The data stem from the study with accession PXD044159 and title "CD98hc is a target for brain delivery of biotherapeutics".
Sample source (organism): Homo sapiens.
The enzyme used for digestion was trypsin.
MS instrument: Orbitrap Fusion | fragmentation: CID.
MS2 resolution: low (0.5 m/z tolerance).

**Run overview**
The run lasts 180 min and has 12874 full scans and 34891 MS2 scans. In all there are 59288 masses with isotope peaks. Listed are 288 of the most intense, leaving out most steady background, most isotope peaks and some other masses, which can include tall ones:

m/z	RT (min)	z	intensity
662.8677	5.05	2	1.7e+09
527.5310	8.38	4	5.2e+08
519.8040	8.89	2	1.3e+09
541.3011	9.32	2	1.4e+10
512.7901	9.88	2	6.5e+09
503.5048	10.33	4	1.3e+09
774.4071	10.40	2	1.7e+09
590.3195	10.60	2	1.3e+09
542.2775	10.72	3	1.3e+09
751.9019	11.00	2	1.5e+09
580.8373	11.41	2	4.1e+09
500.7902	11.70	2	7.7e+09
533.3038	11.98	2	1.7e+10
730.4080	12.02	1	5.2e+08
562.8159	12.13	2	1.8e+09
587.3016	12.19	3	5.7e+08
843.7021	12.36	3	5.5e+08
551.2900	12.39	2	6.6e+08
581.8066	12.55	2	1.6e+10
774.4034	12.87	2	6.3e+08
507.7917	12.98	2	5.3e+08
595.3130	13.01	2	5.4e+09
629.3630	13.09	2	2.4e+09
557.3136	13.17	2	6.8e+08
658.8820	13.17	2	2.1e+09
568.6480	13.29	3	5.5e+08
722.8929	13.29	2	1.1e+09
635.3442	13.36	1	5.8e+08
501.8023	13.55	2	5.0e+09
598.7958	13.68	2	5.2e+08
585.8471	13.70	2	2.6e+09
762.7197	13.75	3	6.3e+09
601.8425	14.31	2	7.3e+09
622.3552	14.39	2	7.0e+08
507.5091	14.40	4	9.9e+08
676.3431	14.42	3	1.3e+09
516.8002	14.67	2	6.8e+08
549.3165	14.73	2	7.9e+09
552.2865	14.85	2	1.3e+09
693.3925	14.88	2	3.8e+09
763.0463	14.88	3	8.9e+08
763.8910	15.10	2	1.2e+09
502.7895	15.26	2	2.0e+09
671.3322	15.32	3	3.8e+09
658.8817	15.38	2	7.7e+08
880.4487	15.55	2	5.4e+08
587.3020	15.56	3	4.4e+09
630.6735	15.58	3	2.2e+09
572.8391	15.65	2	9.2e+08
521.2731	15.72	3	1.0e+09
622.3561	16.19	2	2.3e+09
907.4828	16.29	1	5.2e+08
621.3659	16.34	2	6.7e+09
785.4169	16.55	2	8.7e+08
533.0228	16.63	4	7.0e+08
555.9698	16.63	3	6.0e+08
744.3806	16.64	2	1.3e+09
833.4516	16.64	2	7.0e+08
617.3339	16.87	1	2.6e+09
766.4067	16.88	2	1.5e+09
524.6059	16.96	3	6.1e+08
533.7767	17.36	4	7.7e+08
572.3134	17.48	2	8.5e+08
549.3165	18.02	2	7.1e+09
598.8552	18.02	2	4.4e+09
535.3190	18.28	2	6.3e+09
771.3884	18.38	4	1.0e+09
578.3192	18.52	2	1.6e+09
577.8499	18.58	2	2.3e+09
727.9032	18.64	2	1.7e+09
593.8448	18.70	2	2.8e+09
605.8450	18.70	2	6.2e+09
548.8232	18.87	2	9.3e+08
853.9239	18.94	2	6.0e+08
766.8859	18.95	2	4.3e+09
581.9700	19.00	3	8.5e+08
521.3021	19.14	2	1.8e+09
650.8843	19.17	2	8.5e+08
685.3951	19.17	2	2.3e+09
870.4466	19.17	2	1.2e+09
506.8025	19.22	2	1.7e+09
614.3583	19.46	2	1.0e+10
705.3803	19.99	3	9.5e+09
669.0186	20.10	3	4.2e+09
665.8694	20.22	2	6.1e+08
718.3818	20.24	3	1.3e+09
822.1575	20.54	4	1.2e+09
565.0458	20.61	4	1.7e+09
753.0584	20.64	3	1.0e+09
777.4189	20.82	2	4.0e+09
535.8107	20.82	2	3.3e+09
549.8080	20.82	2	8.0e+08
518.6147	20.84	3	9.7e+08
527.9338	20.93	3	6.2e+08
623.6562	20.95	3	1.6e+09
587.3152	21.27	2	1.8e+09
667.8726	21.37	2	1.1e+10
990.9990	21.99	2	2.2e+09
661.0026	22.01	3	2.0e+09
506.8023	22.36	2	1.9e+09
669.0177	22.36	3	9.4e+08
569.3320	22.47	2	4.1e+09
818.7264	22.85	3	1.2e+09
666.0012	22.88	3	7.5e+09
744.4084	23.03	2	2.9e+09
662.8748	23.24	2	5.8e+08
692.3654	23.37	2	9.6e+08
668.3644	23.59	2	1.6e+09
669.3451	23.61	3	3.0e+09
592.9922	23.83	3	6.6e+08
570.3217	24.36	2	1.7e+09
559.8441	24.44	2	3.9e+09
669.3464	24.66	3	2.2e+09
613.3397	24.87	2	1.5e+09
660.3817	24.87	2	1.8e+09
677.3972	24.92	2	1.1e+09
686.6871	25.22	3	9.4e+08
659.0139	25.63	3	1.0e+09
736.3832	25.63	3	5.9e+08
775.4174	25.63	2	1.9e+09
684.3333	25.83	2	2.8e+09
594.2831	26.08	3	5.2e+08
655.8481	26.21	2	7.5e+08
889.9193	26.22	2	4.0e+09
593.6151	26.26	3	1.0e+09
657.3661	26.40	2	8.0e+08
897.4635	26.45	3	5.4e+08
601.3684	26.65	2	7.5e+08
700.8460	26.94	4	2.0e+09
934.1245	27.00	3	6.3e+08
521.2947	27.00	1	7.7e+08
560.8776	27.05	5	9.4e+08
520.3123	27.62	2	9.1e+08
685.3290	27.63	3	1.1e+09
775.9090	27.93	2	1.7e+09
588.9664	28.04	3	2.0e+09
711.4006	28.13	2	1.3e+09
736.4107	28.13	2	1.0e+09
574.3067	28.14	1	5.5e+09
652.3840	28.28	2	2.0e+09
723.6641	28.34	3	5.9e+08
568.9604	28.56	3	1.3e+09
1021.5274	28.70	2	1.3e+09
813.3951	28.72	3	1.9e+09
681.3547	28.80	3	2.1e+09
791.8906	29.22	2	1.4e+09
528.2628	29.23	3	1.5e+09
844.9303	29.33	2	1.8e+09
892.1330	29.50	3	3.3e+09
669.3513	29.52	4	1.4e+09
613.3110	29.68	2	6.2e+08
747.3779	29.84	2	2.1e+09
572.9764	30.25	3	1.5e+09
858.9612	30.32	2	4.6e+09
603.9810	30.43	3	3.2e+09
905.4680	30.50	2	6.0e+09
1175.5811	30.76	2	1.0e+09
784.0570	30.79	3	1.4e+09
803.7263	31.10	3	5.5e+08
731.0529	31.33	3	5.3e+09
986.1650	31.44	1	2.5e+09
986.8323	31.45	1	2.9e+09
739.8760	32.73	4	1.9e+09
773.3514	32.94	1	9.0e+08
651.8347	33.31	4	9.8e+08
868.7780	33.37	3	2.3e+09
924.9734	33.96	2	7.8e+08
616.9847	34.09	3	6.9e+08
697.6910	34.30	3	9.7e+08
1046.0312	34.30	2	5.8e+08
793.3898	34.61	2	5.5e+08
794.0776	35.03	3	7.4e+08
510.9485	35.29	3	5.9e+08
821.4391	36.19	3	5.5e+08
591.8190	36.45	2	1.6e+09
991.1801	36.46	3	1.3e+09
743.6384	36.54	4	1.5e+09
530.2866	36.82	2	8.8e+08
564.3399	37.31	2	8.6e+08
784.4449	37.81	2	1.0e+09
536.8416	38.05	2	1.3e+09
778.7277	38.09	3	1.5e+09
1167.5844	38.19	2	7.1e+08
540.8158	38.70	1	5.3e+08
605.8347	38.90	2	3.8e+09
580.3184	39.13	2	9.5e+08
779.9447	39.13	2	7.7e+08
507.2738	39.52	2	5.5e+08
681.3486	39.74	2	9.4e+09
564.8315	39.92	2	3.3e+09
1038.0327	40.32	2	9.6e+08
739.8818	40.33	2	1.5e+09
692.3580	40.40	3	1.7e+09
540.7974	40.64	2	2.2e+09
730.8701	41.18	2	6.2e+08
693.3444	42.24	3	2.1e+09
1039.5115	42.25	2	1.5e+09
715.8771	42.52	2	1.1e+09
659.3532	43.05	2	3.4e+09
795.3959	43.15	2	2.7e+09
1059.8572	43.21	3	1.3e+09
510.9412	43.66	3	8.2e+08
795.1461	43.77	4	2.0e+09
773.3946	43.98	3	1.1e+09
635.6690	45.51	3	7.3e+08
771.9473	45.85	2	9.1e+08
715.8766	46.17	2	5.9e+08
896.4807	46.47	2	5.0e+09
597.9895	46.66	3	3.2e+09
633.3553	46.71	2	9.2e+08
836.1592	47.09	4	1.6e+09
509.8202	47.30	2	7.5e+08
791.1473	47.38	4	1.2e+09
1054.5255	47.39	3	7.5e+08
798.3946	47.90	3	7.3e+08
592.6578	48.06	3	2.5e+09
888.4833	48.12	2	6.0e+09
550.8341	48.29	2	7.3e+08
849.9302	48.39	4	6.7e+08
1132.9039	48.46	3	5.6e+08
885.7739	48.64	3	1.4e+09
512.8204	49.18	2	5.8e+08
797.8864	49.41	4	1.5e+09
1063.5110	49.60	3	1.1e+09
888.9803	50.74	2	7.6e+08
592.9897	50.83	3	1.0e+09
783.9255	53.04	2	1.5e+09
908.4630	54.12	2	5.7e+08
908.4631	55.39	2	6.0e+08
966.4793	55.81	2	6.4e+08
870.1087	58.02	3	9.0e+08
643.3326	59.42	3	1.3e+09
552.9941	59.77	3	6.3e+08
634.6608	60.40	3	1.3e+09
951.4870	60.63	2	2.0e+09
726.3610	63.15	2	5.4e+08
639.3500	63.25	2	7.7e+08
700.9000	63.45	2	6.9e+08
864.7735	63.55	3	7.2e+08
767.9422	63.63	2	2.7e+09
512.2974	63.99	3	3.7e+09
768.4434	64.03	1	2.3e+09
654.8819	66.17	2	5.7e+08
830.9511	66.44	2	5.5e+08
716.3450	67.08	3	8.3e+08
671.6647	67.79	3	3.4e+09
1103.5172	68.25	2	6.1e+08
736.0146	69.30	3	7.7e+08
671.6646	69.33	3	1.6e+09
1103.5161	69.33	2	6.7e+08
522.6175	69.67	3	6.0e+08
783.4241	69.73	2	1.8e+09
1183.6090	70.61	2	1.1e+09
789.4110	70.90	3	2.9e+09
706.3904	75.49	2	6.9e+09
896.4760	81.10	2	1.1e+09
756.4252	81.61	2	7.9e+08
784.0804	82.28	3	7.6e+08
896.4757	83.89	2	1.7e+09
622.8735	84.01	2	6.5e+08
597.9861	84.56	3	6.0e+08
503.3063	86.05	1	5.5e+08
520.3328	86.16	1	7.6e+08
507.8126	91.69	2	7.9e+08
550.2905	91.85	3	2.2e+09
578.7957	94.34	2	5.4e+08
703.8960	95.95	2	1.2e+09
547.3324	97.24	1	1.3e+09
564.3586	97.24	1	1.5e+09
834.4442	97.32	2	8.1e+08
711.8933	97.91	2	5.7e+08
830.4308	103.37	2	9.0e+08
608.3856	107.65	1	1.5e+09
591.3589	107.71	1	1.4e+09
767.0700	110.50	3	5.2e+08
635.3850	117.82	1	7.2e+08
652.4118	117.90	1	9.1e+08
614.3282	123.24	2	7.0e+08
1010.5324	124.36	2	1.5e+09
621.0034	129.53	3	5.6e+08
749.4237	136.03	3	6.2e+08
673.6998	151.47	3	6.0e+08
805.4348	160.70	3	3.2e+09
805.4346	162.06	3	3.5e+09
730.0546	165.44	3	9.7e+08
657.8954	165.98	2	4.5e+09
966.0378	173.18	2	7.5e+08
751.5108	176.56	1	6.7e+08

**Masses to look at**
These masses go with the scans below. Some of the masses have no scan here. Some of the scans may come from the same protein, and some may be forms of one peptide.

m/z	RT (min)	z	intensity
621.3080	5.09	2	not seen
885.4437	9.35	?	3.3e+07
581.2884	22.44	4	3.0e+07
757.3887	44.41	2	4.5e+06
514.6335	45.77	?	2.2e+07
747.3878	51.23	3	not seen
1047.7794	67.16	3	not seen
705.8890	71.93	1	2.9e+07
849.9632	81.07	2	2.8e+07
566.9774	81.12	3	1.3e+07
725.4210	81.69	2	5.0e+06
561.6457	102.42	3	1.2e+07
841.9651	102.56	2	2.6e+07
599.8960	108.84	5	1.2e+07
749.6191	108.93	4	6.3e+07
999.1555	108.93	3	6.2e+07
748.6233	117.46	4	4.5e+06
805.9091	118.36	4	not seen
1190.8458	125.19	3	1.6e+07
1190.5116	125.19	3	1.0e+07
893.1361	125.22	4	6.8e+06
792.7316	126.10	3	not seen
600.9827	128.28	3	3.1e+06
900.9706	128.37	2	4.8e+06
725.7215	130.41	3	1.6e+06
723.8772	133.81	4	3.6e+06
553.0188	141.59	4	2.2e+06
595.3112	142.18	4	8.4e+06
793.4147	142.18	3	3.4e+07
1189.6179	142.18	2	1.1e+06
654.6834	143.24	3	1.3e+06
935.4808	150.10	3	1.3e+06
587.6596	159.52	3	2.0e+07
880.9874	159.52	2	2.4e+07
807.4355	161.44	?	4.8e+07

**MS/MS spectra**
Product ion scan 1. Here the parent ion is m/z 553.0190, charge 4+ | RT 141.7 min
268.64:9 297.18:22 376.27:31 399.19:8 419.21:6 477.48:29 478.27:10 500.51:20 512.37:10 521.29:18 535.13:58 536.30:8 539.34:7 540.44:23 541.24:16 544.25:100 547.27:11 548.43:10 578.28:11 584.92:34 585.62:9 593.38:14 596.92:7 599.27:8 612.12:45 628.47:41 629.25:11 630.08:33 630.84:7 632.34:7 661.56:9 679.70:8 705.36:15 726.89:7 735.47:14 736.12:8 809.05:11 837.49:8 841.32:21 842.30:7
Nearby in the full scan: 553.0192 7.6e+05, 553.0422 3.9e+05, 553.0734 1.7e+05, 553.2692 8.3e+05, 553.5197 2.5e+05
First choice: (+229.16)-EGFYDLSSEDPFGC(+57.02)K(+229.16) [99%]
Peak assignments:
268.64 9 y2 2+
297.18 22 y3 2+
376.27 31 y1
399.19 8 ?
419.21 6 y5 2+
477.48 29 ?
478.27 10 ?
500.51 20 ?
512.37 10 b7-H2O 2+
521.29 18 b7 2+
535.13 58 a3
536.30 8 ?
539.34 7 ?
540.44 23 ?
541.24 16 ?
544.25 100 ?
547.27 11 ?
548.43 10 ?
578.28 11 ?
584.92 34 y8 2+
585.62 9 ?
593.38 14 y3
596.92 7 ?
599.27 8 ?
612.12 45 ?
628.47 41 y9 2+
629.25 11 ?
630.08 33 ?
630.84 7 ?
632.34 7 ?
661.56 9 ?
679.70 8 ?
705.36 15 ?
726.89 7 ?
735.47 14 b11 2+
736.12 8 ?
809.05 11 b12 2+
837.49 8 ?
841.32 21 b5
842.30 7 b5 M+1

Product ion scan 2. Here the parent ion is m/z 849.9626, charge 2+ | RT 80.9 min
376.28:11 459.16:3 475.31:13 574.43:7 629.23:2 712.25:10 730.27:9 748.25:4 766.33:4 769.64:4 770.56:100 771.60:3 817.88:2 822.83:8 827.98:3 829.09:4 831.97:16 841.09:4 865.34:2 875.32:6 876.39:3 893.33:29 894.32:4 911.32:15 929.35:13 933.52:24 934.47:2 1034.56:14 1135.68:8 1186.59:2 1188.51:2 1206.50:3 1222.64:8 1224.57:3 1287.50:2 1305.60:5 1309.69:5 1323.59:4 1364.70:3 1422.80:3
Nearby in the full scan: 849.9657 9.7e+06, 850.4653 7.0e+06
First choice: EM(+15.99)LSSTTYPVVVK(+229.16) [99%]
Peak assignments:
376.28 11 y1
459.16 3 b4-H2O
475.31 13 y2
574.43 7 y3
629.23 2 ?
712.25 10 y11 2+
730.27 9 ?
748.25 4 b7-H2O
766.33 4 b7
769.64 4 ?
770.56 100 y5
771.60 3 y5 M+1
817.88 2 ?
822.83 8 ?
827.98 3 ?
829.09 4 ?
831.97 16 ?
841.09 4 precursor-H2O 2+
865.34 2 ?
875.32 6 ?
876.39 3 ?
893.33 29 ?
894.32 4 ?
911.32 15 b8-H2O
929.35 13 b8
933.52 24 y6
934.47 2 y6 M+1
1034.56 14 y7
1135.68 8 y8
1186.59 2 ?
1188.51 2 ?
1206.50 3 b11-H2O
1222.64 8 y9
1224.57 3 b11
1287.50 2 ?
1305.60 5 b12-H2O
1309.69 5 y10
1323.59 4 b12
1364.70 3 ?
1422.80 3 y11

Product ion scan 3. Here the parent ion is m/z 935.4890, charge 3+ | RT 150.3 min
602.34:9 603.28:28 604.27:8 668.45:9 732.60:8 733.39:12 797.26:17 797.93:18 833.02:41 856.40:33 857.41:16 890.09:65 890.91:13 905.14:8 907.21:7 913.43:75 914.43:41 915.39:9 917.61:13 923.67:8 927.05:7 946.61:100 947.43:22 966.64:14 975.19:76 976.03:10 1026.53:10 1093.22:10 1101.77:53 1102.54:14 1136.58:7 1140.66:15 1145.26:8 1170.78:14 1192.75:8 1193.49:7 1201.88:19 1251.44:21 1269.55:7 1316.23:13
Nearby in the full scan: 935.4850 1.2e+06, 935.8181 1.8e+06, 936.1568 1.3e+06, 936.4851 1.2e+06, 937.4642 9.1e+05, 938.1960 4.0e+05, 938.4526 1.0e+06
First choice: (+229.16)-TLDHYLYEAEEANLGPGVSIVER [90%]
Peak assignments:
602.34 9 ?
603.28 28 y5
604.27 8 y5 M+1
668.45 9 b9 2+
732.60 8 ?
733.39 12 ?
797.26 17 b11 2+
797.93 18 ?
833.02 41 b12 2+
856.40 33 y8
857.41 16 y8 M+1
890.09 65 b13 2+
890.91 13 ?
905.14 8 ?
907.21 7 ?
913.43 75 y9
914.43 41 y9 M+1
915.39 9 ?
917.61 13 ?
923.67 8 ?
927.05 7 ?
946.61 100 b14 2+
947.43 22 ?
966.64 14 ?
975.19 76 b15 2+
976.03 10 ?
1026.53 10 y10
1093.22 10 ?
1101.77 53 b18 2+
1102.54 14 ?
1136.58 7 ?
1140.66 15 y11
1145.26 8 b19 2+
1170.78 14 ?
1192.75 8 b20-H2O 2+
1193.49 7 ?
1201.88 19 b20 2+
1251.44 21 b21 2+
1269.55 7 ?
1316.23 13 ?

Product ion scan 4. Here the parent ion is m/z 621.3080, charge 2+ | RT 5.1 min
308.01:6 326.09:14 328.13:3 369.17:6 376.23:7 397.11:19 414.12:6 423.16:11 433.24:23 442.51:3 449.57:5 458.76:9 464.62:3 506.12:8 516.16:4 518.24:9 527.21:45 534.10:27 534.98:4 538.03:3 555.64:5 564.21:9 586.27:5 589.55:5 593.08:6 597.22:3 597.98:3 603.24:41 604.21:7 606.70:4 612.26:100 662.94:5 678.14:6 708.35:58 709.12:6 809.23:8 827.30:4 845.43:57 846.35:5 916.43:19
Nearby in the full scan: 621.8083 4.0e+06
First choice: MGHAHSGMGK(+229.16) [99%]
Peak assignments:
308.01 6 b3-H2O
326.09 14 b3
328.13 3 ?
369.17 6 a4
376.23 7 y1
397.11 19 b4
414.12 6 ?
423.16 11 y6 2+
433.24 23 y2
442.51 3 ?
449.57 5 ?
458.76 9 y7 2+
464.62 3 ?
506.12 8 ?
516.16 4 b5-H2O
518.24 9 y8-H2O 2+
527.21 45 y8 2+
534.10 27 b5
534.98 4 b5 M+1
538.03 3 ?
555.64 5 ?
564.21 9 y3
586.27 5 ?
589.55 5 ?
593.08 6 ?
597.22 3 ?
597.98 3 ?
603.24 41 b6-H2O or y4-H2O
604.21 7 ?
606.70 4 ?
612.26 100 precursor-H2O 2+
662.94 5 ?
678.14 6 b7
708.35 58 y5
709.12 6 ?
809.23 8 b8
827.30 4 y6-H2O
845.43 57 y6
846.35 5 y6 M+1
916.43 19 y7

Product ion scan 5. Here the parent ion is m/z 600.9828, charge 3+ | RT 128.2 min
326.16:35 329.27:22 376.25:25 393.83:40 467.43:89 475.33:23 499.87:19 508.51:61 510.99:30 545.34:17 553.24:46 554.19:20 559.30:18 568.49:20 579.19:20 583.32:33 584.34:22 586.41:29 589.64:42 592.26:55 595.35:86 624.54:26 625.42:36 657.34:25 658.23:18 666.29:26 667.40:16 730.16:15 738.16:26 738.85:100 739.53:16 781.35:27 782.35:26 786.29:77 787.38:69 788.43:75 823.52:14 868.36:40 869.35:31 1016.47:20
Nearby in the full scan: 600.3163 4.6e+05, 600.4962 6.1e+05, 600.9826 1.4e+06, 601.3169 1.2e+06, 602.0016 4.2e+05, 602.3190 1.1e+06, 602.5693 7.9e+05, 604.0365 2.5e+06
First choice: (+229.16)-VEQAEFSDLNLVAH [99%]
Peak assignments:
326.16 35 y3
329.27 22 b1
376.25 25 ?
393.83 40 ?
467.43 89 ?
475.33 23 ?
499.87 19 ?
508.51 61 y9 2+
510.99 30 b7 2+
545.34 17 ?
553.24 46 y5
554.19 20 y5 M+1
559.30 18 b8-H2O 2+
568.49 20 b8 2+
579.19 20 ?
583.32 33 ?
584.34 22 ?
586.41 29 b3
589.64 42 ?
592.26 55 ?
595.35 86 ?
624.54 26 ?
625.42 36 ?
657.34 25 b4
658.23 18 ?
666.29 26 y6
667.40 16 ?
730.16 15 ?
738.16 26 ?
738.85 100 b11 2+
739.53 16 ?
781.35 27 y7
782.35 26 ?
786.29 77 b5
787.38 69 ?
788.43 75 ?
823.52 14 b13 2+
868.36 40 y8
869.35 31 ?
1016.47 20 ?

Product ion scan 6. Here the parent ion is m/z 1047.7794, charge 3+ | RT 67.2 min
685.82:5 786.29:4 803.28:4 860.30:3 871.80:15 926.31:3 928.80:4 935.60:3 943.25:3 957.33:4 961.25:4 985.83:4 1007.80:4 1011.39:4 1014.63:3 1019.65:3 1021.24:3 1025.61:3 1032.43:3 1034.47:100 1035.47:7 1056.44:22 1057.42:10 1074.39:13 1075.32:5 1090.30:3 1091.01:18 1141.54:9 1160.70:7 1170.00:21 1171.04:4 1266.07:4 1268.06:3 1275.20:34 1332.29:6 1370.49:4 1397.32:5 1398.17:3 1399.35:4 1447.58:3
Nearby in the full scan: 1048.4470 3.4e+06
First choice: SC(+57.02)AC(+57.02)NPLGTIPGGNPC(+57.02)DSETGHC(+57.02)YC(+57.02)K(+229.16) [99%]
Peak assignments:
685.82 5 y9 2+
786.29 4 b7-NH3
803.28 4 b7
860.30 3 b8
871.80 15 y12 2+
926.31 3 ?
928.80 4 y13 2+
935.60 3 ?
943.25 3 b9-H2O
957.33 4 y14 2+
961.25 4 b9
985.83 4 ?
1007.80 4 ?
1011.39 4 ?
1014.63 3 ?
1019.65 3 ?
1021.24 3 ?
1025.61 3 ?
1032.43 3 ?
1034.47 100 y16 2+
1035.47 7 ?
1056.44 22 b10-H2O
1057.42 10 b10-H2O M+1
1074.39 13 b10
1075.32 5 b10 M+1
1090.30 3 ?
1091.01 18 y17 2+
1141.54 9 y18 2+
1160.70 7 ?
1170.00 21 y19 2+
1171.04 4 ?
1266.07 4 ?
1268.06 3 ?
1275.20 34 y21 2+
1332.29 6 ?
1370.49 4 y9
1397.32 5 ?
1398.17 3 ?
1399.35 4 ?
1447.58 3 y24 2+

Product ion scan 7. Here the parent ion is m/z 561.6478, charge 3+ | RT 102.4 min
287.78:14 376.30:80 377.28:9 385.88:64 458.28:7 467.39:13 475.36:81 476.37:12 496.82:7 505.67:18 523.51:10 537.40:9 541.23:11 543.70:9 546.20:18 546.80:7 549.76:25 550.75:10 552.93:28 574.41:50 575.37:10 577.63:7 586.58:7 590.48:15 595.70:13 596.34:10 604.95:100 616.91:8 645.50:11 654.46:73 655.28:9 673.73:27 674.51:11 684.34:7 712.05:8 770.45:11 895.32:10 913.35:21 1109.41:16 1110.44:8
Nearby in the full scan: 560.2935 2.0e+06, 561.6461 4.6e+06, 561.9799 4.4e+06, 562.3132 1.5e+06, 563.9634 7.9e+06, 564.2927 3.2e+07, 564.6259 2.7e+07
Relative to scan 2, the neutral mass is about 15.99 Da lighter. Shared peaks include scan 2's y1, y2, y3, y5 and y11 2+. Moved by the same mass: that scan's b8 to 913.35.
First choice: EMLSSTTYPVVVK(+229.16) [99%]
Peak assignments:
287.78 14 y3 2+
376.30 80 y1
377.28 9 y1 M+1
385.88 64 y5 2+
458.28 7 ?
467.39 13 y6 2+
475.36 81 y2
476.37 12 y2 M+1
496.82 7 b9-H2O 2+
505.67 18 b9 2+
523.51 10 ?
537.40 9 ?
541.23 11 ?
543.70 9 ?
546.20 18 ?
546.80 7 ?
549.76 25 ?
550.75 10 ?
552.93 28 ?
574.41 50 y3
575.37 10 y3 M+1
577.63 7 ?
586.58 7 ?
590.48 15 ?
595.70 13 b11-H2O 2+
596.34 10 ?
604.95 100 b11 2+
616.91 8 ?
645.50 11 b12-H2O 2+
654.46 73 b12 2+
655.28 9 ?
673.73 27 ?
674.51 11 ?
684.34 7 ?
712.05 8 y11 2+
770.45 11 y5
895.32 10 ?
913.35 21 b8
1109.41 16 b10
1110.44 8 b10 M+1

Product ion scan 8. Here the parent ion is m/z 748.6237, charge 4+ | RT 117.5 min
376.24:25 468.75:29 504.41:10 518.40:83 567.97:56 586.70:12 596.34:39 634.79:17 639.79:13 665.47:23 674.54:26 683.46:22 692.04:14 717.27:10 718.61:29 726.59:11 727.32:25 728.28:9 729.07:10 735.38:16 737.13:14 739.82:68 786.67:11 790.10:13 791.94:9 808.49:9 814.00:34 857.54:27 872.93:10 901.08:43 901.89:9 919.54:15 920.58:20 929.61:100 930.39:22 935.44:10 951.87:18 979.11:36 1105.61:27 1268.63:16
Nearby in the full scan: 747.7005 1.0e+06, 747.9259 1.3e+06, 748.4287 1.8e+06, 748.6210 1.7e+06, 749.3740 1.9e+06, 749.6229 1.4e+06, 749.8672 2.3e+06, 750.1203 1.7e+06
First choice: DGRDHIIEVVGSSMPLIGDHQDEDK(+229.16) [90%]
Peak assignments:
376.24 25 y1
468.75 29 b8 2+
504.41 10 ?
518.40 83 b9 2+
567.97 56 b10 2+
586.70 12 ?
596.34 39 b11 2+
634.79 17 ?
639.79 13 b12 2+
665.47 23 ?
674.54 26 b13-H2O 2+
683.46 22 b13 2+
692.04 14 ?
717.27 10 y4-H2O
718.61 29 ?
726.59 11 ?
727.32 25 ?
728.28 9 ?
729.07 10 ?
735.38 16 y4
737.13 14 ?
739.82 68 b14-H2O 2+
786.67 11 ?
790.10 13 ?
791.94 9 ?
808.49 9 ?
814.00 34 y12 2+
857.54 27 y13 2+
872.93 10 b24 3+
901.08 43 y14 2+
901.89 9 ?
919.54 15 ?
920.58 20 y15-H2O 2+
929.61 100 y15 2+
930.39 22 ?
935.44 10 ?
951.87 18 ?
979.11 36 y16 2+
1105.61 27 ?
1268.63 16 y9-NH3

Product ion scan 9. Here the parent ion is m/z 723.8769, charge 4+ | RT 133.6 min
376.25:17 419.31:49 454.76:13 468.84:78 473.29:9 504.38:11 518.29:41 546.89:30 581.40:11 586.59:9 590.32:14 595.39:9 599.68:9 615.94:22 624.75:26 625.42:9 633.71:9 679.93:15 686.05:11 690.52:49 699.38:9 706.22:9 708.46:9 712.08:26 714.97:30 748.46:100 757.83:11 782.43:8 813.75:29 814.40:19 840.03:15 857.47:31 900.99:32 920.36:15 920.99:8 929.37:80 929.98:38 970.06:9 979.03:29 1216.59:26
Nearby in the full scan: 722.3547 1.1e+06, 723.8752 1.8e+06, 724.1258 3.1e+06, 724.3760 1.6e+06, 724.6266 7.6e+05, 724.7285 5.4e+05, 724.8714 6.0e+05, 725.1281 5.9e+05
Against scan 8, the neutral mass is about 98.99 Da lighter. Shared peaks include scan 8's y1, y12 2+, y13 2+, y14 2+, y15 2+ and y16 2+. Shifted by that mass, divided by the ion's charge: that scan's b8 2+ to 419.31 (b5 2+ here), b9 2+ to 468.84 (b6 2+ here), b10 2+ to 518.29 (b7 2+ here), b11 2+ to 546.89 (b8 2+ here), b12 2+ to 590.32 (b9 2+ here).
First choice: (+229.16)-DHIIEVVGSSMPLIGDHQDEDK(+229.16) [99%]
Peak assignments:
376.25 17 y1
419.31 49 b5 2+
454.76 13 ?
468.84 78 b6 2+
473.29 9 y2-H2O
504.38 11 ?
518.29 41 b7 2+
546.89 30 b8 2+
581.40 11 ?
586.59 9 ?
590.32 14 b9 2+
595.39 9 b3
599.68 9 ?
615.94 22 ?
624.75 26 ?
625.42 9 ?
633.71 9 b10 2+
679.93 15 ?
686.05 11 y17 3+
690.52 49 b11-H2O 2+ or b4-H2O
699.38 9 b11 2+
706.22 9 ?
708.46 9 b4
712.08 26 ?
714.97 30 ?
748.46 100 ?
757.83 11 ?
782.43 8 ?
813.75 29 y12 2+
814.40 19 ?
840.03 15 b21 3+
857.47 31 y13 2+
900.99 32 y14 2+
920.36 15 ?
920.99 8 ?
929.37 80 y15 2+
929.98 38 ?
970.06 9 y16-H2O 2+
979.03 29 y16 2+
1216.59 26 ?

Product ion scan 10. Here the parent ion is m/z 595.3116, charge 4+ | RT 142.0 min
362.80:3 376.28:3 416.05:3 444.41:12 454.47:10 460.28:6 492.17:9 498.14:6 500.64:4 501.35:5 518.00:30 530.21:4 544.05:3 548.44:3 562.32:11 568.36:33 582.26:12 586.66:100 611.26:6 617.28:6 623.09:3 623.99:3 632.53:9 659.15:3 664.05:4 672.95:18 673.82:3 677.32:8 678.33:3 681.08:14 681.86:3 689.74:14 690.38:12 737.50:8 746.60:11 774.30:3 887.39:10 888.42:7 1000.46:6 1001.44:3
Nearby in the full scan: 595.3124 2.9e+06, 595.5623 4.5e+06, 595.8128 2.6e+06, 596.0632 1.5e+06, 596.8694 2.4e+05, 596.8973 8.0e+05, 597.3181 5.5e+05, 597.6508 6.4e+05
First choice: LGTEEFPLIDQTFYPNHK(+229.16) [99%]
Peak assignments:
362.80 3 y4 2+
376.28 3 y1
416.05 3 ?
444.41 12 y5 2+ or b8 2+
454.47 10 ?
460.28 6 ?
492.17 9 ?
498.14 6 ?
500.64 4 b9 2+
501.35 5 ?
518.00 30 y6 2+
530.21 4 b5
544.05 3 ?
548.44 3 ?
562.32 11 ?
568.36 33 y7 2+ or y12 3+
582.26 12 ?
586.66 100 ?
611.26 6 ?
617.28 6 ?
623.09 3 ?
623.99 3 ?
632.53 9 y8 2+
659.15 3 b6-H2O
664.05 4 ?
672.95 18 b12 2+
673.82 3 ?
677.32 8 b6
678.33 3 b6 M+1
681.08 14 y9-H2O 2+
681.86 3 ?
689.74 14 y9 2+
690.38 12 ?
737.50 8 b13-H2O 2+ or y10-H2O 2+
746.60 11 y10 2+ or b13 2+
774.30 3 b7
887.39 10 y5 or b8
888.42 7 ?
1000.46 6 b9
1001.44 3 b9 M+1

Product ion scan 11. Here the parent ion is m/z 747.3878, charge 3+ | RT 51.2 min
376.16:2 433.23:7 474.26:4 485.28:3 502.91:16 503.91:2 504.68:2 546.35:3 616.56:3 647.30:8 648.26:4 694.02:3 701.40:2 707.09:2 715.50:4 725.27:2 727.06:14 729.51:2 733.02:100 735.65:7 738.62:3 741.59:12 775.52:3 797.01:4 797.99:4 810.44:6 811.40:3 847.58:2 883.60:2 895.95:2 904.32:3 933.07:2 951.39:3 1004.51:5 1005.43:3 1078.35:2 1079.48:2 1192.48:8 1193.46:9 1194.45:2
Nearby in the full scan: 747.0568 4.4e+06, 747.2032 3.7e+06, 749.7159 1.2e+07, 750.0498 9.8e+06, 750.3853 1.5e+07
First choice: (+229.16)-EDAAN(+0.98)NYARGHYTIGK(+229.16) selected as M+1 [55%]; else (+229.16)-EDAANN(+0.98)YARGHYTIGK(+229.16) selected as M+1 [35%]
Peak assignments, assuming the first:
376.16 2 ?
433.23 7 y2
474.26 4 ?
485.28 3 ?
502.91 16 y7 2+
503.91 2 ?
504.68 2 ?
546.35 3 y3
616.56 3 ?
647.30 8 y4
648.26 4 y4 M+1
694.02 3 ?
701.40 2 ?
707.09 2 ?
715.50 4 b11 2+
725.27 2 ?
727.06 14 ?
729.51 2 ?
733.02 100 ?
735.65 7 ?
738.62 3 ?
741.59 12 ?
775.52 3 ?
797.01 4 b12 2+
797.99 4 ?
810.44 6 y5
811.40 3 y5 M+1
847.58 2 b13 2+
883.60 2 ?
895.95 2 ?
904.32 3 ?
933.07 2 ?
951.39 3 ?
1004.51 5 y7
1005.43 3 y7 M+1
1078.35 2 ?
1079.48 2 b8
1192.48 8 ?
1193.46 9 ?
1194.45 2 ?

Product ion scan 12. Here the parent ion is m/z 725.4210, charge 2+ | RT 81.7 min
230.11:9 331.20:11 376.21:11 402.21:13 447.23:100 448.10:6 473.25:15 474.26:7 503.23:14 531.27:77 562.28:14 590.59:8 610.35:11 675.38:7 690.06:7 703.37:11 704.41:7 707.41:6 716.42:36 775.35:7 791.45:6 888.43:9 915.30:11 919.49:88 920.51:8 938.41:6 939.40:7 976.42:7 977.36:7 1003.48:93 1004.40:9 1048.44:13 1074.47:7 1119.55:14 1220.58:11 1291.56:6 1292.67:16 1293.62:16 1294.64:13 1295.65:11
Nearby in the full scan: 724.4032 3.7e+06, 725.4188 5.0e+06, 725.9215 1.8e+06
First choice: (+229.16)-TAEPFIDAK(+229.16) [99%]
Peak assignments:
230.11 9 ?
331.20 11 b1
376.21 11 y1
402.21 13 b2
447.23 100 y2
448.10 6 y2 M+1
473.25 15 ?
474.26 7 ?
503.23 14 a3
531.27 77 b3
562.28 14 y3
590.59 8 ?
610.35 11 b4-H2O
675.38 7 y4
690.06 7 ?
703.37 11 ?
704.41 7 ?
707.41 6 ?
716.42 36 precursor-H2O 2+
775.35 7 b5
791.45 6 ?
888.43 9 b6
915.30 11 ?
919.49 88 y6
920.51 8 y6 M+1
938.41 6 ?
939.40 7 ?
976.42 7 ?
977.36 7 ?
1003.48 93 b7
1004.40 9 b7 M+1
1048.44 13 y7
1074.47 7 b8
1119.55 14 y8
1220.58 11 ?
1291.56 6 ?
1292.67 16 ?
1293.62 16 ?
1294.64 13 ?
1295.65 11 ?

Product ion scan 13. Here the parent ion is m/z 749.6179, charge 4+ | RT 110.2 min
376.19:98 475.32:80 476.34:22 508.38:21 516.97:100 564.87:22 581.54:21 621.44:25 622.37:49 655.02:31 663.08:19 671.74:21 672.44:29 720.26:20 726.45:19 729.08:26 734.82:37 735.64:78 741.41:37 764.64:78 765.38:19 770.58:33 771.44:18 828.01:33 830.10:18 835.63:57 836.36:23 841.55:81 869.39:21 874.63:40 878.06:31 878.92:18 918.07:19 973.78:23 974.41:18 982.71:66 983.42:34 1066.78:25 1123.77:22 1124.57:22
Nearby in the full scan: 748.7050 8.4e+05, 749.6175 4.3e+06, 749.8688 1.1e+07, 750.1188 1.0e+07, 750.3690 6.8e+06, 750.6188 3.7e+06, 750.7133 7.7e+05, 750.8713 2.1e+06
First choice: AYHEQLSVAEITNAC(+57.02)FEPANQM(+15.99)VK(+229.16) [98%]
Peak assignments:
376.19 98 y1
475.32 80 y2
476.34 22 y2 M+1
508.38 21 ?
516.97 100 y7 2+
564.87 22 b10 2+
581.54 21 y8 2+
621.44 25 b11 2+
622.37 49 y3
655.02 31 y9 2+
663.08 19 b12-H2O 2+
671.74 21 b12 2+
672.44 29 ?
720.26 20 ?
726.45 19 ?
729.08 26 b13 2+
734.82 37 y10 2+
735.64 78 ?
741.41 37 ?
764.64 78 b14 2+
765.38 19 ?
770.58 33 y11 2+
771.44 18 ?
828.01 33 ?
830.10 18 ?
835.63 57 ?
836.36 23 ?
841.55 81 ?
869.39 21 ?
874.63 40 ?
878.06 31 y13 2+
878.92 18 ?
918.07 19 b16 2+
973.78 23 ?
974.41 18 ?
982.71 66 b17 2+
983.42 34 ?
1066.78 25 b19 2+
1123.77 22 b20 2+
1124.57 22 ?

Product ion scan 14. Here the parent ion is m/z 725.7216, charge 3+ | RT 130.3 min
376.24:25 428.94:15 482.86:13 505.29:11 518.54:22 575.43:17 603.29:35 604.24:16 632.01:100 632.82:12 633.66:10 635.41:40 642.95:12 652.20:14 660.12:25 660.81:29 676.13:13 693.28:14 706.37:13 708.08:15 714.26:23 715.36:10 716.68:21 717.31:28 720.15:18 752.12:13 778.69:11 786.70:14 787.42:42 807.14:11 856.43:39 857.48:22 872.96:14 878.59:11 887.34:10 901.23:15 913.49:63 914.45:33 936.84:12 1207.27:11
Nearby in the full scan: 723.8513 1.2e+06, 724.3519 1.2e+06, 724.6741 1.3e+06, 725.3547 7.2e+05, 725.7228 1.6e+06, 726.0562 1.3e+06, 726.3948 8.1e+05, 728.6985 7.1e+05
Against scan 3, this peptide measures about 629.30 Da lighter. The peaks in common include that scan's y5, y8 and y9. Moved by the same mass, divided by the ion's charge: scan 3's b14 2+ to 632.01 (b9 2+ here), b15 2+ to 660.81 (b10 2+ here), b20 2+ to 887.34 (b15 2+ here), b21 2+ to 936.84 (b16 2+ here).
First choice: (+229.16)-LYEAEEANLGPGVSIVER [90%]
Peak assignments:
376.24 25 ?
428.94 15 y8 2+
482.86 13 ?
505.29 11 ?
518.54 22 ?
575.43 17 ?
603.29 35 y5
604.24 16 y5 M+1
632.01 100 b9 2+
632.82 12 ?
633.66 10 ?
635.41 40 b3
642.95 12 ?
652.20 14 ?
660.12 25 ?
660.81 29 b10 2+
676.13 13 ?
693.28 14 ?
706.37 13 b4
708.08 15 ?
714.26 23 ?
715.36 10 ?
716.68 21 ?
717.31 28 ?
720.15 18 ?
752.12 13 ?
778.69 11 ?
786.70 14 ?
787.42 42 ?
807.14 11 ?
856.43 39 y8
857.48 22 y8 M+1
872.96 14 ?
878.59 11 ?
887.34 10 b15 2+
901.23 15 ?
913.49 63 y9
914.45 33 y9 M+1
936.84 12 b16 2+
1207.27 11 ?

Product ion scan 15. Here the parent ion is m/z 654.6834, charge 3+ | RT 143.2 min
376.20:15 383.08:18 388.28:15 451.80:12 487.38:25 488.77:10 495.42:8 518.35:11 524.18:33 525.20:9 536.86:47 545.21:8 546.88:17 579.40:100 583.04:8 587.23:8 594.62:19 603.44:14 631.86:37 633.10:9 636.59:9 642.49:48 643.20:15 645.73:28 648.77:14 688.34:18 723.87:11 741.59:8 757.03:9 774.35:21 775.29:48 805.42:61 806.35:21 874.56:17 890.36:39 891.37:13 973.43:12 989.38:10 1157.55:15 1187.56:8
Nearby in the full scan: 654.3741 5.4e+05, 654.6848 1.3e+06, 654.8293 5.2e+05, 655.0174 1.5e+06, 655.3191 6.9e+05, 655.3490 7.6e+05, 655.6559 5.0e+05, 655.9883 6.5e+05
First choice: (+229.16)-ELGIYPAVDPLDSTSR [90%]
Peak assignments:
376.20 15 ?
383.08 18 ?
388.28 15 y7 2+
451.80 12 ?
487.38 25 ?
488.77 10 ?
495.42 8 y9 2+
518.35 11 ?
524.18 33 ?
525.20 9 ?
536.86 47 b8 2+
545.21 8 ?
546.88 17 ?
579.40 100 y11 2+
583.04 8 ?
587.23 8 ?
594.62 19 b9 2+
603.44 14 ?
631.86 37 ?
633.10 9 ?
636.59 9 ?
642.49 48 ?
643.20 15 b10 2+
645.73 28 ?
648.77 14 precursor-H2O 3+
688.34 18 ?
723.87 11 ?
741.59 8 ?
757.03 9 b12 2+
774.35 21 ?
775.29 48 y7
805.42 61 b5
806.35 21 b5 M+1
874.56 17 ?
890.36 39 y8
891.37 13 y8 M+1
973.43 12 b7
989.38 10 y9
1157.55 15 y11
1187.56 8 b9

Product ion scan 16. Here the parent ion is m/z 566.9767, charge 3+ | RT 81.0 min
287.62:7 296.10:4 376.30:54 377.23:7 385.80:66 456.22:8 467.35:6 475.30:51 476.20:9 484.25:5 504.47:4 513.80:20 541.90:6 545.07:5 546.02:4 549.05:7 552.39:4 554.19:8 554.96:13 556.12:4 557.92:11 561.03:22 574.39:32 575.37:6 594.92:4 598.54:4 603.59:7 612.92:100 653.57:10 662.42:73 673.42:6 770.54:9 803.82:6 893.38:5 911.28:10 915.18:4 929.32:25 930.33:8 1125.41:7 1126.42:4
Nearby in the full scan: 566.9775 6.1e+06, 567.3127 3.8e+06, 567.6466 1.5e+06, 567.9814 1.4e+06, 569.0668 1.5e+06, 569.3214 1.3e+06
Same neutral mass as scan 2, in a different charge state and at about the same time. Shared peaks include that scan's b8, y1, y2, y3 and y5.
First choice: EM(+15.99)LSSTTYPVVVK(+229.16) [99%]
Peak assignments:
287.62 7 y3 2+
296.10 4 ?
376.30 54 y1
377.23 7 y1 M+1
385.80 66 y5 2+
456.22 8 b8-H2O 2+
467.35 6 y6 2+
475.30 51 y2
476.20 9 y2 M+1
484.25 5 ?
504.47 4 ?
513.80 20 b9 2+
541.90 6 ?
545.07 5 ?
546.02 4 ?
549.05 7 ?
552.39 4 ?
554.19 8 b10-H2O 2+
554.96 13 ?
556.12 4 ?
557.92 11 ?
561.03 22 precursor-H2O 3+
574.39 32 y3
575.37 6 y3 M+1
594.92 4 ?
598.54 4 ?
603.59 7 ?
612.92 100 b11 2+
653.57 10 b12-H2O 2+
662.42 73 b12 2+
673.42 6 y4
770.54 9 y5
803.82 6 ?
893.38 5 ?
911.28 10 b8-H2O
915.18 4 ?
929.32 25 b8
930.33 8 b8 M+1
1125.41 7 b10
1126.42 4 b10 M+1

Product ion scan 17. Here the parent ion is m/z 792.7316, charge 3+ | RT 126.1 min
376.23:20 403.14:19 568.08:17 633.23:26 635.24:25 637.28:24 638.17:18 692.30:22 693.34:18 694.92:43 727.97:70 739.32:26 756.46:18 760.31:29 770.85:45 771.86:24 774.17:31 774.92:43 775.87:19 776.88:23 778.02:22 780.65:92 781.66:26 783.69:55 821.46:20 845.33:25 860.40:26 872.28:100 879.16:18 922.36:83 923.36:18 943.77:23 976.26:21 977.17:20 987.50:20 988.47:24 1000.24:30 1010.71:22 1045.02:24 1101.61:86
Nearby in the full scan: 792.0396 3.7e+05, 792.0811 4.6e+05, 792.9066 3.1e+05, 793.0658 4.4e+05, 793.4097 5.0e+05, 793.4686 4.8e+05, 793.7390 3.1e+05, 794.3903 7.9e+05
First choice: (+229.16)-M(+15.99)EMPSTPQQLQNLTEDIR [60%]; else (+229.16)-MEM(+15.99)PSTPQQLQNLTEDIR [35%]
Positional isomers that this scan does not fully resolve.
Peak assignments, assuming the first:
376.23 20 ?
403.14 19 y3
568.08 17 ?
633.23 26 y5
635.24 25 ?
637.28 24 b3
638.17 18 ?
692.30 22 ?
693.34 18 ?
694.92 43 b10 2+
727.97 70 y12 2+
739.32 26 ?
756.46 18 ?
760.31 29 ?
770.85 45 ?
771.86 24 ?
774.17 31 ?
774.92 43 ?
775.87 19 ?
776.88 23 ?
778.02 22 ?
780.65 92 ?
781.66 26 ?
783.69 55 ?
821.46 20 b5
845.33 25 ?
860.40 26 y7
872.28 100 b13 2+
879.16 18 ?
922.36 83 b6
923.36 18 b6 M+1
943.77 23 ?
976.26 21 ?
977.17 20 ?
987.50 20 b15 2+
988.47 24 y8
1000.24 30 ?
1010.71 22 ?
1045.02 24 b16 2+
1101.61 86 y9 or b17 2+

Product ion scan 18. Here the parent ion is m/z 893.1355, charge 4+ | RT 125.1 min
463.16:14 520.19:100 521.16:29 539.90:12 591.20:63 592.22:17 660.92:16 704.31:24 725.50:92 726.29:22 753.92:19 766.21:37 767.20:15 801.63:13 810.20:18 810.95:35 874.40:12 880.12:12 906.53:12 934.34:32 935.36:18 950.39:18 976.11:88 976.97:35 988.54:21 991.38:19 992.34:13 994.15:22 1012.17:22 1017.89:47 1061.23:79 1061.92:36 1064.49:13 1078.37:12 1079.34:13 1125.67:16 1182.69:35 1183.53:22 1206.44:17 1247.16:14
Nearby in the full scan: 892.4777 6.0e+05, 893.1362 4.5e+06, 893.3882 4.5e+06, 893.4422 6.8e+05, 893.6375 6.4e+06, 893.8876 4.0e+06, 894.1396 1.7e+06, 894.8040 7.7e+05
First choice: (+229.16)-C(+57.02)TC(+57.02)DPAGSQNEGIC(+57.02)DSYTDFSTGLIAGQC(+57.02)R [90%]
Peak assignments:
463.16 14 y3
520.19 100 y4
521.16 29 y4 M+1
539.90 12 ?
591.20 63 y5
592.22 17 y5 M+1
660.92 16 b10 2+
704.31 24 y6
725.50 92 b11 2+
726.29 22 ?
753.92 19 b12 2+
766.21 37 b4
767.20 15 b4 M+1
801.63 13 ?
810.20 18 ?
810.95 35 ?
874.40 12 y8
880.12 12 ?
906.53 12 ?
934.34 32 b6
935.36 18 b6 M+1
950.39 18 ?
976.11 88 y17 2+
976.97 35 ?
988.54 21 ?
991.38 19 b7
992.34 13 b7 M+1
994.15 22 ?
1012.17 22 ?
1017.89 47 ?
1061.23 79 y19 2+
1061.92 36 ?
1064.49 13 ?
1078.37 12 b8
1079.34 13 ?
1125.67 16 y20 2+
1182.69 35 y21 2+
1183.53 22 ?
1206.44 17 b9
1247.16 14 ?

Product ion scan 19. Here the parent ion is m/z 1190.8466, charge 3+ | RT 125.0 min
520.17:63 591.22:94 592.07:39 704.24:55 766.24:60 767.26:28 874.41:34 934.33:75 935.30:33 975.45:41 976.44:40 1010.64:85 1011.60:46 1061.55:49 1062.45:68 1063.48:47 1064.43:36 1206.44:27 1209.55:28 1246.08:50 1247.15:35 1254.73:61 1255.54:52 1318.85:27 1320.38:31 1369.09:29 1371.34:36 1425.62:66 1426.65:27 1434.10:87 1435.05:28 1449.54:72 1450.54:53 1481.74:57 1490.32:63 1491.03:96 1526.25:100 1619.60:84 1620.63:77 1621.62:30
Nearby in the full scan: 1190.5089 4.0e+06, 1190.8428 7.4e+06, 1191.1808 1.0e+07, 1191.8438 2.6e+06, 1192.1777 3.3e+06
First choice: (+229.16)-C(+57.02)TC(+57.02)DPAGSQN(+0.98)EGIC(+57.02)DSYTDFSTGLIAGQC(+57.02)R [30%]; else (+229.16)-C(+57.02)TC(+57.02)DPAGSQNEGIC(+57.02)DSYTDFSTGLIAGQC(+57.02)R selected as M+1 [25%]; else (+229.16)-C(+57.02)TC(+57.02)DPAGSQ(+0.98)NEGIC(+57.02)DSYTDFSTGLIAGQC(+57.02)R [5%]; else other [40%]
Peak assignments, assuming the first:
520.17 63 y4
591.22 94 y5
592.07 39 y5 M+1
704.24 55 y6
766.24 60 b4
767.26 28 b4 M+1
874.41 34 y8
934.33 75 b6
935.30 33 b6 M+1
975.45 41 y9
976.44 40 ?
1010.64 85 ?
1011.60 46 ?
1061.55 49 ?
1062.45 68 y10
1063.48 47 y10 M+1
1064.43 36 ?
1206.44 27 b9
1209.55 28 y11
1246.08 50 b20-H2O 2+
1247.15 35 ?
1254.73 61 ?
1255.54 52 ?
1318.85 27 y24 2+
1320.38 31 ?
1369.09 29 ?
1371.34 36 ?
1425.62 66 y13
1426.65 27 y13 M+1
1434.10 87 b24 2+
1435.05 28 ?
1449.54 72 ?
1450.54 53 ?
1481.74 57 b25-H2O 2+
1490.32 63 ?
1491.03 96 b25 2+
1526.25 100 b26 2+
1619.60 84 ?
1620.63 77 ?
1621.62 30 ?

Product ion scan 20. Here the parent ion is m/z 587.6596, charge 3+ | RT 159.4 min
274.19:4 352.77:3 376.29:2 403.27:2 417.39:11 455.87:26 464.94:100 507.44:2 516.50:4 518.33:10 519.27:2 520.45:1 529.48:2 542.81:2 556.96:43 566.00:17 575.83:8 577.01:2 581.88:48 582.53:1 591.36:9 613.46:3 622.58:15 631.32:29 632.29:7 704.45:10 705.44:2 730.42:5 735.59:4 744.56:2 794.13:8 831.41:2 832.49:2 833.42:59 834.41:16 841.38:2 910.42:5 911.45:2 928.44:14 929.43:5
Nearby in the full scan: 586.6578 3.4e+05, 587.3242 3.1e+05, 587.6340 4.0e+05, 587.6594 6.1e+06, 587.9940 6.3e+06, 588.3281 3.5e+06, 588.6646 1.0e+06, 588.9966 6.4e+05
First choice: (+229.16)-FVDLEPTVIDEVR [99%]
Peak assignments:
274.19 4 y2
352.77 3 ?
376.29 2 ?
403.27 2 y3
417.39 11 b5 2+
455.87 26 y8-H2O 2+
464.94 100 y8 2+
507.44 2 b7-H2O 2+
516.50 4 b7 2+
518.33 10 y4
519.27 2 y4 M+1
520.45 1 ?
529.48 2 y9 2+
542.81 2 ?
556.96 43 b8-H2O 2+
566.00 17 b8 2+
575.83 8 ?
577.01 2 ?
581.88 48 precursor-H2O 3+
582.53 1 ?
591.36 9 b3
613.46 3 ?
622.58 15 b9 2+
631.32 29 y5
632.29 7 y5 M+1
704.45 10 b4
705.44 2 b4 M+1
730.42 5 y6
735.59 4 b11-H2O 2+
744.56 2 ?
794.13 8 b12 2+
831.41 2 y7
832.49 2 ?
833.42 59 b5
834.41 16 b5 M+1
841.38 2 ?
910.42 5 ?
911.45 2 ?
928.44 14 y8
929.43 5 y8 M+1

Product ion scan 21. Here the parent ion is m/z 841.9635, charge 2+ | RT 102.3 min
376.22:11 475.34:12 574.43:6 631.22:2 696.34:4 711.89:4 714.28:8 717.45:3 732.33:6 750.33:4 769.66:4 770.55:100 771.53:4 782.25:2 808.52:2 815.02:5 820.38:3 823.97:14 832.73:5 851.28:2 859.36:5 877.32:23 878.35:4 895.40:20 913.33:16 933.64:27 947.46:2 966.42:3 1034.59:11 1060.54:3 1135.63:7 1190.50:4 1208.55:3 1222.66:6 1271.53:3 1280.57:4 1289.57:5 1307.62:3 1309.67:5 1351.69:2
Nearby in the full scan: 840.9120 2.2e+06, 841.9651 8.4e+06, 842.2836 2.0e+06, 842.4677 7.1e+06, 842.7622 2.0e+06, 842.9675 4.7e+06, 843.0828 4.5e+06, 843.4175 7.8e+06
Same neutral mass as scan 7, in a different charge state and at about the same time. Recurring here: scan 7's b8, y1, y2, y3, y5 and y11 2+.
First choice: EMLSSTTYPVVVK(+229.16) [99%]
Peak assignments:
376.22 11 y1
475.34 12 y2
574.43 6 y3
631.22 2 b6-H2O
696.34 4 ?
711.89 4 y11 2+
714.28 8 ?
717.45 3 ?
732.33 6 b7-H2O
750.33 4 b7
769.66 4 ?
770.55 100 y5
771.53 4 y5 M+1
782.25 2 ?
808.52 2 ?
815.02 5 ?
820.38 3 ?
823.97 14 ?
832.73 5 ?
851.28 2 ?
859.36 5 ?
877.32 23 ?
878.35 4 ?
895.40 20 b8-H2O
913.33 16 b8
933.64 27 y6
947.46 2 ?
966.42 3 ?
1034.59 11 y7
1060.54 3 ?
1135.63 7 y8
1190.50 4 b11-H2O
1208.55 3 b11
1222.66 6 y9
1271.53 3 ?
1280.57 4 ?
1289.57 5 b12-H2O
1307.62 3 b12
1309.67 5 y10
1351.69 2 ?

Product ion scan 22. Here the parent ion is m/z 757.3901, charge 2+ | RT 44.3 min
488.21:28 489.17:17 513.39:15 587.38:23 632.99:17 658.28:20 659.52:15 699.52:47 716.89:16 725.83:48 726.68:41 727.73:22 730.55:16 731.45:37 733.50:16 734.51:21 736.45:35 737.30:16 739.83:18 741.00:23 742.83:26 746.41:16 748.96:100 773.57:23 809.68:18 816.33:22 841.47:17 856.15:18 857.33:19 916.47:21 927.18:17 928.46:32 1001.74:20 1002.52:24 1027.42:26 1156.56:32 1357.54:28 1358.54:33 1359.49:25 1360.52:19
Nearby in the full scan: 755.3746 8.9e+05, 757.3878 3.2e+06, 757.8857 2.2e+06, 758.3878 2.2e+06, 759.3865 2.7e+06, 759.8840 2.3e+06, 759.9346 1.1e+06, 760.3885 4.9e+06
First choice: (+229.16)-EEVASAVSSSYR [90%]
Peak assignments:
488.21 28 b2
489.17 17 ?
513.39 15 ?
587.38 23 b3
632.99 17 ?
658.28 20 b4
659.52 15 ?
699.52 47 ?
716.89 16 ?
725.83 48 ?
726.68 41 ?
727.73 22 ?
730.55 16 ?
731.45 37 ?
733.50 16 ?
734.51 21 ?
736.45 35 ?
737.30 16 ?
739.83 18 ?
741.00 23 ?
742.83 26 ?
746.41 16 ?
748.96 100 ?
773.57 23 ?
809.68 18 ?
816.33 22 b6
841.47 17 ?
856.15 18 ?
857.33 19 ?
916.47 21 ?
927.18 17 ?
928.46 32 ?
1001.74 20 ?
1002.52 24 b8
1027.42 26 ?
1156.56 32 ?
1357.54 28 ?
1358.54 33 ?
1359.49 25 ?
1360.52 19 ?

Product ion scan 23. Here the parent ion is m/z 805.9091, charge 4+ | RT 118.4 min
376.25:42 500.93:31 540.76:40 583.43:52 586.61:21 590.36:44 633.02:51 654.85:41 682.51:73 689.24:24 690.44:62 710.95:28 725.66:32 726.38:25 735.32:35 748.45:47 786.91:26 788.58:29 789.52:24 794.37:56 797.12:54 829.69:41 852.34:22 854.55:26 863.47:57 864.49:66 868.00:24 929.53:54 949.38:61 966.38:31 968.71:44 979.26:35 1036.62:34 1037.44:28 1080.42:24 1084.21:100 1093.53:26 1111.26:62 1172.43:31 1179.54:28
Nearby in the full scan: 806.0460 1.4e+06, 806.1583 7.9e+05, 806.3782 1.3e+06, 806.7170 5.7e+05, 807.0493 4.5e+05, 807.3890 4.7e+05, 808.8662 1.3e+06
Relative to scan 8, this peptide measures about 229.14 Da heavier. Shared peaks include that scan's y1, y4, y15 2+ and y16 2+. Moved by the same mass, divided by the ion's charge: that scan's b8 2+ to 583.43, b9 2+ to 633.02, b10 2+ to 682.51, b11 2+ to 710.95, b24 3+ to 949.38.
First choice: (+229.16)-DGRDHIIEVVGSSMPLIGDHQDEDK(+229.16) [99%]
Peak assignments:
376.25 42 y1
500.93 31 y6 2+
540.76 40 ?
583.43 52 b8 2+
586.61 21 y8 2+
590.36 44 ?
633.02 51 b9 2+
654.85 41 ?
682.51 73 b10 2+
689.24 24 ?
690.44 62 ?
710.95 28 b11 2+
725.66 32 ?
726.38 25 ?
735.32 35 y4
748.45 47 y11 2+
786.91 26 b20 3+
788.58 29 ?
789.52 24 ?
794.37 56 ?
797.12 54 ?
829.69 41 b21 3+
852.34 22 ?
854.55 26 b14-H2O 2+
863.47 57 y5 or b14 2+
864.49 66 ?
868.00 24 b22 3+
929.53 54 y15 2+
949.38 61 b24 3+
966.38 31 ?
968.71 44 b16 2+
979.26 35 y16 2+
1036.62 34 b7
1037.44 28 b7 M+1
1080.42 24 ?
1084.21 100 ?
1093.53 26 y18 2+
1111.26 62 b19 2+
1172.43 31 y8
1179.54 28 b20 2+

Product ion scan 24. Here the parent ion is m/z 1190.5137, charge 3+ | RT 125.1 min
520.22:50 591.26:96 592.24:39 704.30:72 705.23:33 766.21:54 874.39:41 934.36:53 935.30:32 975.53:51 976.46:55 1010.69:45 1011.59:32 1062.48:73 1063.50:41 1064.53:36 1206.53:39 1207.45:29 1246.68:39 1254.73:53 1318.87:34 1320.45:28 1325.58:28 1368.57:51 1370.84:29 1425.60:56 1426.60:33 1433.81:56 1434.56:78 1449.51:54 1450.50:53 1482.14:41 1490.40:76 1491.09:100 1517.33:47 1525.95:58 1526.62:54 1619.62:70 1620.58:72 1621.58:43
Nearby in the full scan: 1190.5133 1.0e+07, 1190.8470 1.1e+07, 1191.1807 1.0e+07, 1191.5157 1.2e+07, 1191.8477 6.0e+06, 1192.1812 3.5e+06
Same neutral mass as scan 18, at another charge and at about the same time. The peaks in common include scan 18's b4, b6, b9, y4, y5, y6 and y8.
First choice: (+229.16)-C(+57.02)TC(+57.02)DPAGSQNEGIC(+57.02)DSYTDFSTGLIAGQC(+57.02)R [90%]
Peak assignments:
520.22 50 y4
591.26 96 y5
592.24 39 y5 M+1
704.30 72 y6
705.23 33 y6 M+1
766.21 54 b4
874.39 41 y8
934.36 53 b6
935.30 32 b6 M+1
975.53 51 y9
976.46 55 ?
1010.69 45 ?
1011.59 32 ?
1062.48 73 y10
1063.50 41 y10 M+1
1064.53 36 ?
1206.53 39 b9
1207.45 29 b9 M+1
1246.68 39 y22 2+
1254.73 53 b20 2+
1318.87 34 y24 2+
1320.45 28 b10
1325.58 28 ?
1368.57 51 ?
1370.84 29 ?
1425.60 56 y13
1426.60 33 y13 M+1
1433.81 56 b24 2+
1434.56 78 ?
1449.51 54 b11
1450.50 53 b11 M+1
1482.14 41 ?
1490.40 76 b25 2+
1491.09 100 ?
1517.33 47 ?
1525.95 58 b26 2+
1526.62 54 ?
1619.62 70 b13
1620.58 72 b13 M+1
1621.58 43 ?

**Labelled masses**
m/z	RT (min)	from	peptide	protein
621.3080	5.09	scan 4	MGHAHSGMGK(+229.16)	SYN1
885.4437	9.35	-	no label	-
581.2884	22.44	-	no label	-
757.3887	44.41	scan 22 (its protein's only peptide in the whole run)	(+229.16)-EEVASAVSSSYR	MAP6 (rests on one peptide)
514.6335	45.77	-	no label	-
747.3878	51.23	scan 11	(+229.16)-EDAAN(+0.98)NYARGHYTIGK(+229.16) selected as M+1 (uncertain)	TUBA1A (or a close relative)
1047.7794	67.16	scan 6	SC(+57.02)AC(+57.02)NPLGTIPGGNPC(+57.02)DSETGHC(+57.02)YC(+57.02)K(+229.16)	LAMB1
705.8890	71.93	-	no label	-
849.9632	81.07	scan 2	EM(+15.99)LSSTTYPVVVK(+229.16)	SYN1
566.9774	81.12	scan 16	EM(+15.99)LSSTTYPVVVK(+229.16)	SYN1
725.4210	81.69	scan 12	(+229.16)-TAEPFIDAK(+229.16)	SYN1
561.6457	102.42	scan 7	EMLSSTTYPVVVK(+229.16)	SYN1
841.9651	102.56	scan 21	EMLSSTTYPVVVK(+229.16)	SYN1
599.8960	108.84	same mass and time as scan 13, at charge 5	AYHEQLSVAEITNAC(+57.02)FEPANQM(+15.99)VK(+229.16)	TUBA1A (or a close relative)
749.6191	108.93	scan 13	AYHEQLSVAEITNAC(+57.02)FEPANQM(+15.99)VK(+229.16)	TUBA1A (or a close relative)
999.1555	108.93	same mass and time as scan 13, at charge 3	AYHEQLSVAEITNAC(+57.02)FEPANQM(+15.99)VK(+229.16)	TUBA1A (or a close relative)
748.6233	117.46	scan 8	DGRDHIIEVVGSSMPLIGDHQDEDK(+229.16)	SYN1
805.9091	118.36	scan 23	(+229.16)-DGRDHIIEVVGSSMPLIGDHQDEDK(+229.16)	SYN1
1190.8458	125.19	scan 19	(+229.16)-C(+57.02)TC(+57.02)DPAGSQN(+0.98)EGIC(+57.02)DSYTDFSTGLIAGQC(+57.02)R (only a guess)	LAMB1, if the peptide is right
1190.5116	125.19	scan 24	(+229.16)-C(+57.02)TC(+57.02)DPAGSQNEGIC(+57.02)DSYTDFSTGLIAGQC(+57.02)R	LAMB1
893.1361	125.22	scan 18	(+229.16)-C(+57.02)TC(+57.02)DPAGSQNEGIC(+57.02)DSYTDFSTGLIAGQC(+57.02)R	LAMB1
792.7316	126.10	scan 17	(+229.16)-M(+15.99)EMPSTPQQLQNLTEDIR (site uncertain)	LAMB1
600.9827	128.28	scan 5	(+229.16)-VEQAEFSDLNLVAH	SYN1
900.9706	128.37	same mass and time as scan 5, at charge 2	(+229.16)-VEQAEFSDLNLVAH	SYN1
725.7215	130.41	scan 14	(+229.16)-LYEAEEANLGPGVSIVER	LAMB1
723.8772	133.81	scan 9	(+229.16)-DHIIEVVGSSMPLIGDHQDEDK(+229.16)	SYN1
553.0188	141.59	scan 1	(+229.16)-EGFYDLSSEDPFGC(+57.02)K(+229.16)	LAMB1
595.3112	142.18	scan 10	LGTEEFPLIDQTFYPNHK(+229.16)	SYN1
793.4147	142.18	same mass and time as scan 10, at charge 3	LGTEEFPLIDQTFYPNHK(+229.16)	SYN1
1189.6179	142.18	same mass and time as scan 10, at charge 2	LGTEEFPLIDQTFYPNHK(+229.16)	SYN1
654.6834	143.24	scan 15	(+229.16)-ELGIYPAVDPLDSTSR	ATP5F1B
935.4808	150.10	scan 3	(+229.16)-TLDHYLYEAEEANLGPGVSIVER	LAMB1
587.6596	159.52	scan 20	(+229.16)-FVDLEPTVIDEVR	TUBA1A (or a close relative)
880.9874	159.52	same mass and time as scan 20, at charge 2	(+229.16)-FVDLEPTVIDEVR	TUBA1A (or a close relative)
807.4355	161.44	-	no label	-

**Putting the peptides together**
- Scans 1, 3, 6, 14, 17, 18 and 24: 6 peptides of Laminin subunit beta-1 (LAMB1, P07942). These scans cover residues 398-427, 442-482, 551-573 and 1531-1548 of its 1786 residues. Scan 19 may belong here too.
- Scans 2, 4, 5, 7, 8, 9, 10, 12, 16, 21 and 23: 7 peptides of Synapsin-1 (SYN1, P17600). These scans cover residues 143-156, 239-279, 303-311 and 379-403 of its 705 residues.
- Scans 11, 13 and 20: 3 peptides of Tubulin alpha-1A chain (TUBA1A, Q71U36). These scans cover residues 67-79, 97-112 and 281-304 of its 451 residues. Each could also come from a close relative.